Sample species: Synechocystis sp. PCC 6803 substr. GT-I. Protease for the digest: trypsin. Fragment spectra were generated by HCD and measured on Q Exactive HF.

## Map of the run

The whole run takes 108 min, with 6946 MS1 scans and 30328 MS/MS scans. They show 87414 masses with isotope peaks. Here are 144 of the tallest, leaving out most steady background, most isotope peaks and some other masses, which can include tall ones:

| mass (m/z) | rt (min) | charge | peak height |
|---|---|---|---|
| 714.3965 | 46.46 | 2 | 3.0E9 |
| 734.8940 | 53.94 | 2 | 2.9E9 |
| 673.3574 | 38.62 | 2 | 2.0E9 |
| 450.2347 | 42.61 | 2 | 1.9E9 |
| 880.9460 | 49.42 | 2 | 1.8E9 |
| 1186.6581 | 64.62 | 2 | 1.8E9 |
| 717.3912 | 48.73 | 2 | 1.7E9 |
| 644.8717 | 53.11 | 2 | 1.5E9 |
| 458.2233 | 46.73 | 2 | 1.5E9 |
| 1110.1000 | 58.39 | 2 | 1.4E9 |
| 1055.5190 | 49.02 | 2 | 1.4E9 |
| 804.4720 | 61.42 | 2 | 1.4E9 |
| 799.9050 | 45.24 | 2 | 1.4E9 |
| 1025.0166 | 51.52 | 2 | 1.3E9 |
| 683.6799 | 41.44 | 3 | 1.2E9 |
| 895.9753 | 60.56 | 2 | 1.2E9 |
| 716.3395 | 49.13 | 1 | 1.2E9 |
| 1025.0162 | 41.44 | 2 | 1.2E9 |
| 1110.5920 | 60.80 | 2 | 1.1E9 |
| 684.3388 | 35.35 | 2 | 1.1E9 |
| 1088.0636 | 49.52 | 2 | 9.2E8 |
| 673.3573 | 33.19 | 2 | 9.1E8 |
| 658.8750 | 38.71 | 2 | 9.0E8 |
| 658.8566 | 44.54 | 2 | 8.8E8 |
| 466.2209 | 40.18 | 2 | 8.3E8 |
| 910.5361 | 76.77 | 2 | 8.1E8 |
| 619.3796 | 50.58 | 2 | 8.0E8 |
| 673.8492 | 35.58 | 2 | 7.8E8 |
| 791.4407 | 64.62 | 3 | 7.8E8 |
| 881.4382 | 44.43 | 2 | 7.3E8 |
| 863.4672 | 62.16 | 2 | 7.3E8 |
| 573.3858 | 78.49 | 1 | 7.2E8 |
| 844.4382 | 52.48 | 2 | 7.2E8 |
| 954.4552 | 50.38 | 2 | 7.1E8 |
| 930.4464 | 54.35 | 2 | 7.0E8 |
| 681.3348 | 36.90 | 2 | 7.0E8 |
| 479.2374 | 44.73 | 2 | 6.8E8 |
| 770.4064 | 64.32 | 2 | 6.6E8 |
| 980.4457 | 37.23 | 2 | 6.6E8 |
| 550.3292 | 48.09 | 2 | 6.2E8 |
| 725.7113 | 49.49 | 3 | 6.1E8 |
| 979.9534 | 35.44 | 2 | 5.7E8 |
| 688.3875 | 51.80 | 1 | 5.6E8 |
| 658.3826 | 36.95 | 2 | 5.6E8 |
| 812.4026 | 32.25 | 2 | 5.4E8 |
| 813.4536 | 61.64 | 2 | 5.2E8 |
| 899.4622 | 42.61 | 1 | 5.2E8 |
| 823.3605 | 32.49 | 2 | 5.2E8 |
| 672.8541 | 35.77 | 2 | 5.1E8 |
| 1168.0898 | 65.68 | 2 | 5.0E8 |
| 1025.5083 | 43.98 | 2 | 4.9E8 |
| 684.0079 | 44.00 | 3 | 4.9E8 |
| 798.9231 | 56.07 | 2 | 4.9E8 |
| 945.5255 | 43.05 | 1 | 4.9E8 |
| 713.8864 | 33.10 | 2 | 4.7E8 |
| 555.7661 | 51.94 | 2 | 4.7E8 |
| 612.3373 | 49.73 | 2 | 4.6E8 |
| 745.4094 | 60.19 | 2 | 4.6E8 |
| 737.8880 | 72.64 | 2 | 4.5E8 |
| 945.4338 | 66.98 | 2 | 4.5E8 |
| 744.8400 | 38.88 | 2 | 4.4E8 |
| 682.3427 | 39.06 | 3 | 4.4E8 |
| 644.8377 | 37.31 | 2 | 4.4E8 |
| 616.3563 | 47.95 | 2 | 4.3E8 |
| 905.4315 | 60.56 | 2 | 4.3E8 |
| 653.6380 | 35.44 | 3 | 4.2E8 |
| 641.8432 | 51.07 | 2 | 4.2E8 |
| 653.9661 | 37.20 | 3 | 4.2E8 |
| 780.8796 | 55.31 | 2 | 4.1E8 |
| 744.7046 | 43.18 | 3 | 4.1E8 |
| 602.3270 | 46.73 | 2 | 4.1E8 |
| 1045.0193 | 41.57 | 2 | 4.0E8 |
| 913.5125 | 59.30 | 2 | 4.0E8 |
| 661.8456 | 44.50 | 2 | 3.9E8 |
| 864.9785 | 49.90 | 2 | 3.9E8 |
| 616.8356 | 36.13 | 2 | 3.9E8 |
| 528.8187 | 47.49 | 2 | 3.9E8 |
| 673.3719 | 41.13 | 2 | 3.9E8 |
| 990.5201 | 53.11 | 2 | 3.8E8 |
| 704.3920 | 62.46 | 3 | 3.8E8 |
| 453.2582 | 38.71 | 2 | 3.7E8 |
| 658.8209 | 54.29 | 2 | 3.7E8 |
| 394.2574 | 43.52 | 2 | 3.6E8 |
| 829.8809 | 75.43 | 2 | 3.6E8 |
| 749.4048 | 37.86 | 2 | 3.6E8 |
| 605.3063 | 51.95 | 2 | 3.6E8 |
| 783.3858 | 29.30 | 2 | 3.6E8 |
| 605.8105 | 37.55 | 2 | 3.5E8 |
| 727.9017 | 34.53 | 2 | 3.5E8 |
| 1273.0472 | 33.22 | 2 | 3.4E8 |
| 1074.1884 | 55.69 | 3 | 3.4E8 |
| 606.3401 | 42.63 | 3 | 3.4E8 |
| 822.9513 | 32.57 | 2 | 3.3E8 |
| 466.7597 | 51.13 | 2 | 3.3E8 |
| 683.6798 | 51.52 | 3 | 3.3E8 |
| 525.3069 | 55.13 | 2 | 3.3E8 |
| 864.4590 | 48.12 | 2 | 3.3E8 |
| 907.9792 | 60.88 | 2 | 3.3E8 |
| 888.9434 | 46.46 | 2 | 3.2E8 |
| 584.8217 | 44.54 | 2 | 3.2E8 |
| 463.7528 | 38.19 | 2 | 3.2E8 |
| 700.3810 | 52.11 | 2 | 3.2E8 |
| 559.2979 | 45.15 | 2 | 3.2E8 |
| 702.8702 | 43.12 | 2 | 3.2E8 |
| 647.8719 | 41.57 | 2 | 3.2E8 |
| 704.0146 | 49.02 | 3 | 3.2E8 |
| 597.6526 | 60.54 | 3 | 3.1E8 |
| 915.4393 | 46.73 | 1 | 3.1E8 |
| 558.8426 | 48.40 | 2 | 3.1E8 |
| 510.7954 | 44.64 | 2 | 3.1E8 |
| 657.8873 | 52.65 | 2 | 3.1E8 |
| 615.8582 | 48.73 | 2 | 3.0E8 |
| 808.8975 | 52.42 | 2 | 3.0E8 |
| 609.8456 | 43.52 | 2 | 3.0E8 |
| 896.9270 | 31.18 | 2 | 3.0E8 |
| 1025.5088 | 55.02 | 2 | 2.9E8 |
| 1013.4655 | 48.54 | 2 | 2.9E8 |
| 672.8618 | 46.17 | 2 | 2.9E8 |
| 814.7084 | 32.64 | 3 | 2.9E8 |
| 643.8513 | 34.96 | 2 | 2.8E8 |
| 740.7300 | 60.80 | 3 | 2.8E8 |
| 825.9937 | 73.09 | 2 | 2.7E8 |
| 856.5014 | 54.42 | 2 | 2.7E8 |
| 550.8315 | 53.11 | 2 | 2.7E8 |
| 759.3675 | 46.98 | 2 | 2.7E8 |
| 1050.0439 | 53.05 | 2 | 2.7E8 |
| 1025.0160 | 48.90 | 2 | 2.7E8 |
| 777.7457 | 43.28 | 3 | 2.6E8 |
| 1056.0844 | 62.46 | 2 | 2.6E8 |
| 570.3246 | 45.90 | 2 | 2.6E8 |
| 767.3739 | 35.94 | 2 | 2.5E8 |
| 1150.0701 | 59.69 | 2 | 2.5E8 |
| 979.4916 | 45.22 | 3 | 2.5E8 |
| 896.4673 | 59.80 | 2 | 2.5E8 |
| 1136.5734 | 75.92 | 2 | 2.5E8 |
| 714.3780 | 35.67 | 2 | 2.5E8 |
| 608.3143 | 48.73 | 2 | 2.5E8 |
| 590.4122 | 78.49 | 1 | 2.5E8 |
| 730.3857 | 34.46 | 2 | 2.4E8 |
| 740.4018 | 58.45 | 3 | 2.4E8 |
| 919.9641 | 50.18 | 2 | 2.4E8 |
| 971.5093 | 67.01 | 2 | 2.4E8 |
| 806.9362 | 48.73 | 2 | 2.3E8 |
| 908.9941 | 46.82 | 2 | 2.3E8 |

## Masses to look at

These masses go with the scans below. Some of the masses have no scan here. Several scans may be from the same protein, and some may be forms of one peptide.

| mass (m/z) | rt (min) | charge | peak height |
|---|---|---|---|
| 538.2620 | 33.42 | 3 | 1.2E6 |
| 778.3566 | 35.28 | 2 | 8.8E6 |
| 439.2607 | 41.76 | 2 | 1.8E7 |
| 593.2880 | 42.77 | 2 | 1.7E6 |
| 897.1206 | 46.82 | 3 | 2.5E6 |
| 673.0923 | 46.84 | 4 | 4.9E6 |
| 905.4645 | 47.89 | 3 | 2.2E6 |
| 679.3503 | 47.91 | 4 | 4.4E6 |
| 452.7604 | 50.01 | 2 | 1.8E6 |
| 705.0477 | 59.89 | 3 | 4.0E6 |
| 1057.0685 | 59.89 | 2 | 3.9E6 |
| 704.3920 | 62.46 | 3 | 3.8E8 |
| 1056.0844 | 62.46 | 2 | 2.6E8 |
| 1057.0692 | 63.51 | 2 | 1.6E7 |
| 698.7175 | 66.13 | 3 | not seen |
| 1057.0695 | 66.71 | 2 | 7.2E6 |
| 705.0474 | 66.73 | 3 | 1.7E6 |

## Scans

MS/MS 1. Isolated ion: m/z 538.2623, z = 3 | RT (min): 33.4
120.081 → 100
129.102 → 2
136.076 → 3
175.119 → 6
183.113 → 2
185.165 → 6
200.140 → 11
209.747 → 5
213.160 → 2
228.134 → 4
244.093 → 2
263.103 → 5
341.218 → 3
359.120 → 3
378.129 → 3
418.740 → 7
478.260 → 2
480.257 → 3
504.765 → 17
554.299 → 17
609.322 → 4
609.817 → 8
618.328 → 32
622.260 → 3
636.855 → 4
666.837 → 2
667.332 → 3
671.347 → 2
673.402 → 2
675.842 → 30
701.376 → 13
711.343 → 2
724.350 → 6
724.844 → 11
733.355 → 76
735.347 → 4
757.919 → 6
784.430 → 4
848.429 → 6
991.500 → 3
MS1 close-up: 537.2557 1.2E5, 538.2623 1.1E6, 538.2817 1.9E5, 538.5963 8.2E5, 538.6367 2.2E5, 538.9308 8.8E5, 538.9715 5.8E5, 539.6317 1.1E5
Rank 1: FN(+0.98)N(+0.98)QVGDRTVGFTR
Probability correct: 99%
Identified fragments:
175.119: y1
480.257: y4
418.740: y7 2+
504.765: y9 2+
554.299: y10 2+
618.328: y11 2+
675.842: y12 2+
733.355: y13 2+
263.103: b2
378.129: b3
991.500: y9-NH3
609.322: y11-H2O 2+
609.817: y11-NH3 2+
666.837: y12-H2O 2+
667.332: y12-NH3 2+
724.350: y13-H2O 2+
724.844: y13-NH3 2+
200.140: int QV-CO
228.134: int QV
244.093: int N(+0.98)Q
359.120: int N(+0.98)N(+0.98)Q
120.081: immonium F

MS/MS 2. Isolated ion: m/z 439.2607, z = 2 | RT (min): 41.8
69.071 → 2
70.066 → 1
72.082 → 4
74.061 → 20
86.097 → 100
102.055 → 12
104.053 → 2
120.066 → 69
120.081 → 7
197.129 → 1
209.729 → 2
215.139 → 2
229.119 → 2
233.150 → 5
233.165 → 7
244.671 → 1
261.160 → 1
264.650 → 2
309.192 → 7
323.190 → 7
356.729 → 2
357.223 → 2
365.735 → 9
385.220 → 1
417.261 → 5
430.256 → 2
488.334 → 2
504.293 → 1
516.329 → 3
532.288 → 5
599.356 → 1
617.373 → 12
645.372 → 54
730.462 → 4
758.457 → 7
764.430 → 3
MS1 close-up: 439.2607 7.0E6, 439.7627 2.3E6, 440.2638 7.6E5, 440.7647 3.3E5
Rank 1: LFRVEIT
Probability correct: 99%
Identified fragments:
120.066: y1
233.150: y2
764.430: y6
261.160: b2
417.261: b3
516.329: b4
645.372: b5
323.190: b5 2+
758.457: b6
102.055: y1-H2O
215.139: y2-H2O
599.356: y5-H2O
233.165: a2
488.334: a4
617.373: a5
730.462: a6
430.256: parent-H2O 2+
229.119: int VE
385.220: int RVE
532.288: int FRVE
72.082: immonium V
74.061: immonium T
86.097: immonium L/I
120.081: immonium F

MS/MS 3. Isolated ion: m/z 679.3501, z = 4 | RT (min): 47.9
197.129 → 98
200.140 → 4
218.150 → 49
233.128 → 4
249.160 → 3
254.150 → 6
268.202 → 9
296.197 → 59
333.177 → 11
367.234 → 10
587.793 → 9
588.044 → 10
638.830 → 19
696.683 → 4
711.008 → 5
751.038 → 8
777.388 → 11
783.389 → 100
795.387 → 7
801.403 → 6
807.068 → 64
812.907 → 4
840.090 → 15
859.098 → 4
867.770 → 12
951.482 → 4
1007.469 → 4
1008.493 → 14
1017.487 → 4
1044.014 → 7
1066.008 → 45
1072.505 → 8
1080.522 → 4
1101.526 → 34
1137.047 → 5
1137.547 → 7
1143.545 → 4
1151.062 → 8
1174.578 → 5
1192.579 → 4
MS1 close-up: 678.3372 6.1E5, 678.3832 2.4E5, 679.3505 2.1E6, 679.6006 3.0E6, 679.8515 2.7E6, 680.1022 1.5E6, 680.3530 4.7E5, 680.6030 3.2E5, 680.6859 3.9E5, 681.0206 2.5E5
Rank 1: (+26.02)-LGVAPYNESRPVELRPDFSLDDAK
Probability correct: 85%
Identified fragments:
218.150: y2
333.177: y3
795.387: y7
1007.469: y9
638.830: y11 2+
696.683: y18 3+
751.038: y19 3+
1174.578: y20 2+
783.389: y20 3+
807.068: y21 3+
840.090: y22 3+
859.098: y23 3+
197.129: b2
296.197: b3
367.234: b4
200.140: y2-H2O
268.202: a3

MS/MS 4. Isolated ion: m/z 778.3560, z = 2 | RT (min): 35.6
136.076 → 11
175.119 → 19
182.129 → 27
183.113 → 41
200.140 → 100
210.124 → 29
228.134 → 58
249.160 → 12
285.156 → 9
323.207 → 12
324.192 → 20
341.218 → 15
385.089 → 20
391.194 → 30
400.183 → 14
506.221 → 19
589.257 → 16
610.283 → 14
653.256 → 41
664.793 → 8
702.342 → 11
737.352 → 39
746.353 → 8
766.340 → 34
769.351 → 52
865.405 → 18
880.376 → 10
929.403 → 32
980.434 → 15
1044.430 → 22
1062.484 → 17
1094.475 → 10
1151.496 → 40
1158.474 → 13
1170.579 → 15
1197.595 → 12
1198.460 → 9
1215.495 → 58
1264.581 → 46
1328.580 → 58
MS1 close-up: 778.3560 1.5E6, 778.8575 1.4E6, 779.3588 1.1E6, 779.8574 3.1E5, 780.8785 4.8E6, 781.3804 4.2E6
Rank 1: QVLGNDYIM(+15.99)DSER
Probability correct: 99%
Identified fragments:
175.119: y1
391.194: y3
506.221: y4
653.256: y5
766.340: y6
929.403: y7
1044.430: y8
1158.474: y9
1215.495: y10
1328.580: y11
664.793: y11 2+
228.134: b2
341.218: b3
589.257: y5-CH4SO
702.342: y6-CH4SO
865.405: y7-CH4SO
980.434: y8-CH4SO
1094.475: y9-CH4SO
1151.496: y10-CH4SO
1198.460: y10-NH3
1264.581: y11-CH4SO
210.124: b2-H2O
323.207: b3-H2O
324.192: b3-NH3
610.283: b6-NH3
200.140: a2
746.353: parent-CH4SO 2+
769.351: parent-H2O 2+
285.156: int LGN
400.183: int LGND
136.076: immonium Y

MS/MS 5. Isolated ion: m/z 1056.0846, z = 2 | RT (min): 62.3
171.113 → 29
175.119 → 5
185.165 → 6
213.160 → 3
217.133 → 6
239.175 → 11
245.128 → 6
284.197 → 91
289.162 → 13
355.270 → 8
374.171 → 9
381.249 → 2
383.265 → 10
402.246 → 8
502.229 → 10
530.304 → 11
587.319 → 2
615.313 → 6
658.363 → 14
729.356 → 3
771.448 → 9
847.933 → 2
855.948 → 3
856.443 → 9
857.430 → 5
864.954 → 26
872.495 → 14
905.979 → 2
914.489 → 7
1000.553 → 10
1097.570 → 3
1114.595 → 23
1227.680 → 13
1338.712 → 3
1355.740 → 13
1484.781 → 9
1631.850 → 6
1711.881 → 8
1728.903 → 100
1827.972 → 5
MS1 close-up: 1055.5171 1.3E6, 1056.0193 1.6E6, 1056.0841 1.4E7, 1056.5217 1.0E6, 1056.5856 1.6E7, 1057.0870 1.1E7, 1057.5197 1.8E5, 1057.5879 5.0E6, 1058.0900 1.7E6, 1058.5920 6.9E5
Rank 1: AVIVPFEQLNQTLQQINR
Probability correct: 99%
Identified fragments:
175.119: y1
289.162: y2
402.246: y3
530.304: y4
658.363: y5
771.448: y6
872.495: y7
1000.553: y8
1114.595: y9
1227.680: y10
1355.740: y11
1484.781: y12
1631.850: y13
1728.903: y14
864.954: y14 2+
1827.972: y15
914.489: y15 2+
171.113: b2
284.197: b3
383.265: b4
1097.570: y9-NH3
1338.712: y11-NH3
1711.881: y14-NH3
855.948: y14-H2O 2+
856.443: y14-NH3 2+
905.979: y15-NH3 2+
355.270: a4
185.165: int VI-CO
213.160: int VI
217.133: int PF-CO
245.128: int PF
374.171: int PFE
502.229: int PFEQ
615.313: int PFEQL
729.356: int PFEQLN

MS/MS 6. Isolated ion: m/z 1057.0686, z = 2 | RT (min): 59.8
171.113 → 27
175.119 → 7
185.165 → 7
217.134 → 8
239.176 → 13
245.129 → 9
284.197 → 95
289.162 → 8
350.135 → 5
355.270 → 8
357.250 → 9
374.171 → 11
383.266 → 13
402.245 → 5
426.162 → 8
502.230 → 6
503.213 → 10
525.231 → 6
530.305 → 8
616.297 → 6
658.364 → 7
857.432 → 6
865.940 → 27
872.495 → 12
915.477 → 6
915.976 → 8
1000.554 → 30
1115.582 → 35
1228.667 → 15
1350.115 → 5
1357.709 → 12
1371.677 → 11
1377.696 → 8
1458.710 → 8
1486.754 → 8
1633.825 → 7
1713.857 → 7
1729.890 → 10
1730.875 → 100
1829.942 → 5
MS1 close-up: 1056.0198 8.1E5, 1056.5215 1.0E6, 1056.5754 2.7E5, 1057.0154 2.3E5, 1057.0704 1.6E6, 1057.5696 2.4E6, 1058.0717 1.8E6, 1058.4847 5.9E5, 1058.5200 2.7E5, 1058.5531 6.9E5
Compared with scan 5, this peptide measures about 1.97 Da heavier. The peaks in common include that scan's b4, y1, y2, y3, y4, y5, y7 and y8. Shifted by that mass, divided by the ion's charge: scan 5's y11 to 1357.709, y12 to 1486.754, y13 to 1633.825, y14 to 1730.875, y14 2+ to 865.940.
Rank 1: AVIVPFEQ(+0.98)LN(+0.98)QTLQQINR
Probability correct: 99%
Identified fragments:
175.119: y1
289.162: y2
402.245: y3
530.305: y4
658.364: y5
872.495: y7
1000.554: y8
1115.582: y9
1228.667: y10
1357.709: y11
1486.754: y12
1633.825: y13
1730.875: y14
865.940: y14 2+
1829.942: y15
915.477: y15 2+
171.113: b2
284.197: b3
383.266: b4
1713.857: y14-NH3
857.432: y14-NH3 2+
355.270: a4
217.134: int PF-CO
245.129: int PF
374.171: int PFE
503.213: int PFEQ(+0.98)
616.297: int PFEQ(+0.98)L
915.976: y15 2+ 13C

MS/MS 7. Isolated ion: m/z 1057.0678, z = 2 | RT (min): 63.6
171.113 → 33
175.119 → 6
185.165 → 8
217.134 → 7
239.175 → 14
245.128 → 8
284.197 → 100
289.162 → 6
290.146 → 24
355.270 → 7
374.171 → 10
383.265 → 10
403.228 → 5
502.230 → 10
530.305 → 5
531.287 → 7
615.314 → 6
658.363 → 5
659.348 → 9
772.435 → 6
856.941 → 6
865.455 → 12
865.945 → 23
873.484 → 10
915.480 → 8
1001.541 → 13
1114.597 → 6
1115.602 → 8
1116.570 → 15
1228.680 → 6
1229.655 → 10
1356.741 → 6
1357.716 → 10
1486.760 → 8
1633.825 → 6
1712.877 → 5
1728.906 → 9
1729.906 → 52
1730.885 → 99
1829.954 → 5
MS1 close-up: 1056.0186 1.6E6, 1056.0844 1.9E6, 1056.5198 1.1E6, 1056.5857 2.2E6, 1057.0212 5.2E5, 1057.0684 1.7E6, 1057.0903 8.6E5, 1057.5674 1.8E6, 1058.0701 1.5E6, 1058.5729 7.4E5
The same precursor as scan 6, but 4 min later. A modification may sit on another residue here, which would move the fragments between the two sites. Shared peaks include scan 6's y1, y11, y12, y13, y14, y14 2+, y15 and y15 2+.
Rank 1: AVIVPFEQLN(+0.98)QTLQQIN(+0.98)R
Probability correct: 95%
Identified fragments:
175.119: y1
290.146: y2
403.228: y3
531.287: y4
659.348: y5
772.435: y6
873.484: y7
1001.541: y8
1116.570: y9
1229.655: y10
1357.716: y11
1486.760: y12
1633.825: y13
1730.885: y14
865.945: y14 2+
1829.954: y15
915.480: y15 2+
171.113: b2
284.197: b3
383.265: b4
1712.877: y14-H2O
856.941: y14-H2O 2+
355.270: a4
217.134: int PF-CO
245.128: int PF
374.171: int PFE
502.230: int PFEQ
615.314: int PFEQL

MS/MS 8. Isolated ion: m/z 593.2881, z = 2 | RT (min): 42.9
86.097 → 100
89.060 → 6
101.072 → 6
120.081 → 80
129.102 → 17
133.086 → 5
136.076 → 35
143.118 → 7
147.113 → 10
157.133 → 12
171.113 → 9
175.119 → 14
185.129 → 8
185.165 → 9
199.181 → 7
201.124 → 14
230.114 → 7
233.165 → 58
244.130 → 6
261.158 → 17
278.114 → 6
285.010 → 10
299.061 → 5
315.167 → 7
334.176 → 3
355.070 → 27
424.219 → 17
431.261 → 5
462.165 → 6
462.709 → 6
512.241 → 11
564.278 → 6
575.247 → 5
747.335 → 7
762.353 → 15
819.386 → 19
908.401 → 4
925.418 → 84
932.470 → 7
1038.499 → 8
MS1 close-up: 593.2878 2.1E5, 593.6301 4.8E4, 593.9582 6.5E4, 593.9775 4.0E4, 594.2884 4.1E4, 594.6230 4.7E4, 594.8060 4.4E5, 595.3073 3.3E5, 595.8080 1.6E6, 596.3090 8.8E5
Rank 1: FLYN(-17.03)NFQTR
Probability correct: 25%
Lower-ranked matches: FLYNN(-17.03)FQTR (25%); FLYNNFQ(-17.03)TR (5%)
The doubt is over which residue is modified.
Identified fragments (first sequence):
175.119: y1
762.353: y6
925.418: y7
1038.499: y8
261.158: b2
424.219: b3
233.165: a2
230.114: int QT
86.097: immonium L/I
101.072: immonium Q
120.081: immonium F
136.076: immonium Y

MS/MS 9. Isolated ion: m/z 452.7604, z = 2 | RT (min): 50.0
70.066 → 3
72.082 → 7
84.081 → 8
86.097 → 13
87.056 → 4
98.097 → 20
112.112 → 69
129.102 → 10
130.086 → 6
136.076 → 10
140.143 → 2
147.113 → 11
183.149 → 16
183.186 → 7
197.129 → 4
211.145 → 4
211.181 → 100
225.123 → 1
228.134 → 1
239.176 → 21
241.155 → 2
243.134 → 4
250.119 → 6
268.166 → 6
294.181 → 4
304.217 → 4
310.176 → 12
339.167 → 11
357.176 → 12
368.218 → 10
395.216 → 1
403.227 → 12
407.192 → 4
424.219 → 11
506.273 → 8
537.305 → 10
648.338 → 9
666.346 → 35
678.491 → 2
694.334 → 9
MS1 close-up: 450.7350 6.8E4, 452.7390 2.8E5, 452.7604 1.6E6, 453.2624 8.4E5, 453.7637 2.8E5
Rank 1: (+26.02)-VIELNYK
Probability correct: 70%
Identified fragments:
147.113: y1
310.176: y2
424.219: y3
537.305: y4
666.346: y5
239.176: b2
368.218: b3
129.102: y1-H2O
130.086: y1-NH3
407.192: y3-NH3
648.338: y5-H2O
98.097: a1
211.181: a2
225.123: int IE-H2O
228.134: int LN
243.134: int IE
339.167: int ELN-H2O
357.176: int ELN
72.082: immonium V
84.081: immonium K-NH3
86.097: immonium L/I
87.056: immonium N
136.076: immonium Y

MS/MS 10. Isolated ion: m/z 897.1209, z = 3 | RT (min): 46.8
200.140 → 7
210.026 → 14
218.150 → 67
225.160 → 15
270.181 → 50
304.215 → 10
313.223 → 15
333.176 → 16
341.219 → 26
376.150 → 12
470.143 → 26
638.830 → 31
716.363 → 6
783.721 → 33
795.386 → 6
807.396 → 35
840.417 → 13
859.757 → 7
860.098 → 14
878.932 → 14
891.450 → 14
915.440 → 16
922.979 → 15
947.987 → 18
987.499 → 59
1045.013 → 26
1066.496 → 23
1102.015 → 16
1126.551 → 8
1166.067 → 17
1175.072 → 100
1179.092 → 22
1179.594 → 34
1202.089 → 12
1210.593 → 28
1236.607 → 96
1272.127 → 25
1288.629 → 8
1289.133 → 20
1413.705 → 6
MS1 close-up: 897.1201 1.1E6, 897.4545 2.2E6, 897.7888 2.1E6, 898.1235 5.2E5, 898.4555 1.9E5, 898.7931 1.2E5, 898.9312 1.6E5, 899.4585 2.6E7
Against scan 3, this peptide measures about 25.03 Da lighter. Shared peaks include that scan's y2, y3, y7 and y11 2+.
Rank 1: LGVAPYN(+0.98)ESRPVELRPDFSLDDAK
Probability correct: 99%
Identified fragments:
218.150: y2
333.176: y3
795.386: y7
638.830: y11 2+
922.979: y16 2+
987.499: y17 2+
1045.013: y18 2+
1126.551: y19 2+
1175.072: y20 2+
1210.593: y21 2+
807.396: y21 3+
840.417: y22 3+
1288.629: y23 2+
270.181: b3
341.219: b4
716.363: b7
1413.705: b13
947.987: b17 2+
1179.092: b21 2+
1236.607: b22 2+
1272.127: b23 2+
200.140: y2-H2O
1166.067: y20-H2O 2+
313.223: a4
891.450: parent-NH3 3+
376.150: int PYN(+0.98)
1179.594: b21 2+ 13C
1289.133: y23 2+ 13C

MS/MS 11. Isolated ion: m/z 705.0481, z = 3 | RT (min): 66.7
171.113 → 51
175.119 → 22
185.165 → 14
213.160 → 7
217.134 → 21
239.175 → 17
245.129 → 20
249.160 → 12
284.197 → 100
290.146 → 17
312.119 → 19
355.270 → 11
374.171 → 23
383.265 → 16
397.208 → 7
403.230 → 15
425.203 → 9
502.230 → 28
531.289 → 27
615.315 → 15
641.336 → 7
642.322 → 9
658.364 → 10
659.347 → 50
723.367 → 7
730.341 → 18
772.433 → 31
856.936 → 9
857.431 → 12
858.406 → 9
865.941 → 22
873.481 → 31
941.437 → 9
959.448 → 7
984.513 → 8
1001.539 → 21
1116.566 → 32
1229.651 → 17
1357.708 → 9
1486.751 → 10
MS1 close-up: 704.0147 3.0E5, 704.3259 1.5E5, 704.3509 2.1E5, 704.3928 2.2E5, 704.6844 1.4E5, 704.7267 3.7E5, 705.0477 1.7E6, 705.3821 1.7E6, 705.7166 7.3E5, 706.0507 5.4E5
The same neutral mass as scan 6, in a different charge state, but 7 min later. A modification may sit on another residue here, which would move the fragments between the two sites. Recurring here: that scan's b2, b3, b4, y1, y11, y12 and y14 2+.
Rank 1: AVIVPFEQLN(+0.98)QTLQQIN(+0.98)R
Probability correct: 98%
Identified fragments:
175.119: y1
290.146: y2
403.230: y3
531.289: y4
659.347: y5
772.433: y6
873.481: y7
1001.539: y8
1116.566: y9
1229.651: y10
1357.708: y11
1486.751: y12
865.941: y14 2+
171.113: b2
284.197: b3
383.265: b4
642.322: y5-NH3
984.513: y8-NH3
856.936: y14-H2O 2+
857.431: y14-NH3 2+
355.270: a4
185.165: int VI-CO
213.160: int VI
217.134: int PF-CO
245.129: int PF
374.171: int PFE
502.230: int PFEQ
615.315: int PFEQL
730.341: int PFEQLN(+0.98)

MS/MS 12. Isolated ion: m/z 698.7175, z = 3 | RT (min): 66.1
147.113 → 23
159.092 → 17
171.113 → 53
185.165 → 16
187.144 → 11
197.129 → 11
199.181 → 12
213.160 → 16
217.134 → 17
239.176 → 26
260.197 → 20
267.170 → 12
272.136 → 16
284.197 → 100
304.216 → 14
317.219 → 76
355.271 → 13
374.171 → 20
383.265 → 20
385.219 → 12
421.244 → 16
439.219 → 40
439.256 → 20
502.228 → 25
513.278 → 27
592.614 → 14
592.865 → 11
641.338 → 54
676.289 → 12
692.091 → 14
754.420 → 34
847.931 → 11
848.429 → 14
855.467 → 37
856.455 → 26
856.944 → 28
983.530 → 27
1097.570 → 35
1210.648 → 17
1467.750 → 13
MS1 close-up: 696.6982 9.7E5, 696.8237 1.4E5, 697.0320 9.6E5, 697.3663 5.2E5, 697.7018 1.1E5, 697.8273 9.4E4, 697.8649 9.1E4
Compared with scan 5, this peptide measures about 17.02 Da lighter. Shared peaks include that scan's b2, b3 and b4. Shifted by that mass: that scan's y2 to 272.136, y3 to 385.219, y4 to 513.278, y5 to 641.338, y6 to 754.420.
Rank 1: AVIVPFEQLNQTLQQIN(-17.03)R
Probability correct: 75%
Identified fragments:
272.136: y2
385.219: y3
513.278: y4
641.338: y5
754.420: y6
855.467: y7
983.530: y8
1097.570: y9
1210.648: y10
1467.750: y12
171.113: b2
284.197: b3
383.265: b4
847.931: y14-NH3 2+
355.271: a4
185.165: int VI-CO
197.129: int VP
213.160: int VI
374.171: int PFE
502.228: int PFEQ
848.429: y14-NH3 2+ 13C

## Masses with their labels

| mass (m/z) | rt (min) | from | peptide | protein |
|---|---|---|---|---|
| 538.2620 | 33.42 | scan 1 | FN(+0.98)N(+0.98)QVGDRTVGFTR | cpcC1 |
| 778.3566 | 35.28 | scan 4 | QVLGNDYIM(+15.99)DSER | cpcC1 |
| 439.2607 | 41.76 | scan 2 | LFRVEIT | cpcC1 |
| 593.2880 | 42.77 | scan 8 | FLYN(-17.03)NFQTR (only a guess) | cpcC1, if the peptide is right |
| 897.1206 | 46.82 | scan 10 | LGVAPYN(+0.98)ESRPVELRPDFSLDDAK | cpcC1 |
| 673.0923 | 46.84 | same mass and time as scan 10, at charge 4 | LGVAPYN(+0.98)ESRPVELRPDFSLDDAK | cpcC1 |
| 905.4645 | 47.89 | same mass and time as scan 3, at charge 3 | (+26.02)-LGVAPYNESRPVELRPDFSLDDAK | cpcC1 |
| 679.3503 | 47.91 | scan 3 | (+26.02)-LGVAPYNESRPVELRPDFSLDDAK | cpcC1 |
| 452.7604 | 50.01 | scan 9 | (+26.02)-VIELNYK (uncertain) | cpcC1, if the peptide is right |
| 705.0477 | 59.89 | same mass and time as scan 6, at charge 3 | AVIVPFEQ(+0.98)LN(+0.98)QTLQQINR | cpcC1 |
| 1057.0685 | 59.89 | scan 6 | AVIVPFEQ(+0.98)LN(+0.98)QTLQQINR | cpcC1 |
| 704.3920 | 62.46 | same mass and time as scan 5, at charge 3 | AVIVPFEQLNQTLQQINR | cpcC1 |
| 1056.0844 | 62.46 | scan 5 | AVIVPFEQLNQTLQQINR | cpcC1 |
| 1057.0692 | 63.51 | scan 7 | AVIVPFEQLN(+0.98)QTLQQIN(+0.98)R | cpcC1 |
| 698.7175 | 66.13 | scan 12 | AVIVPFEQLNQTLQQIN(-17.03)R (uncertain) | cpcC1, if the peptide is right |
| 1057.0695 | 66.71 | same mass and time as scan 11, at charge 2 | AVIVPFEQLN(+0.98)QTLQQIN(+0.98)R | cpcC1 |
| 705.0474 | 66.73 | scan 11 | AVIVPFEQLN(+0.98)QTLQQIN(+0.98)R | cpcC1 |

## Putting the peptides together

- Scans 1, 2, 3, 4, 5, 6, 7, 10 and 11: 5 peptides of Phycobilisome 32.1 kDa linker polypeptide, phycocyanin-associated, rod 1 (cpcC1, P73203). These scans cover residues 10-33, 42-54, 153-166, 238-244 and 260-277 of its 291 residues. Scans 8, 9 and 12 may belong here too.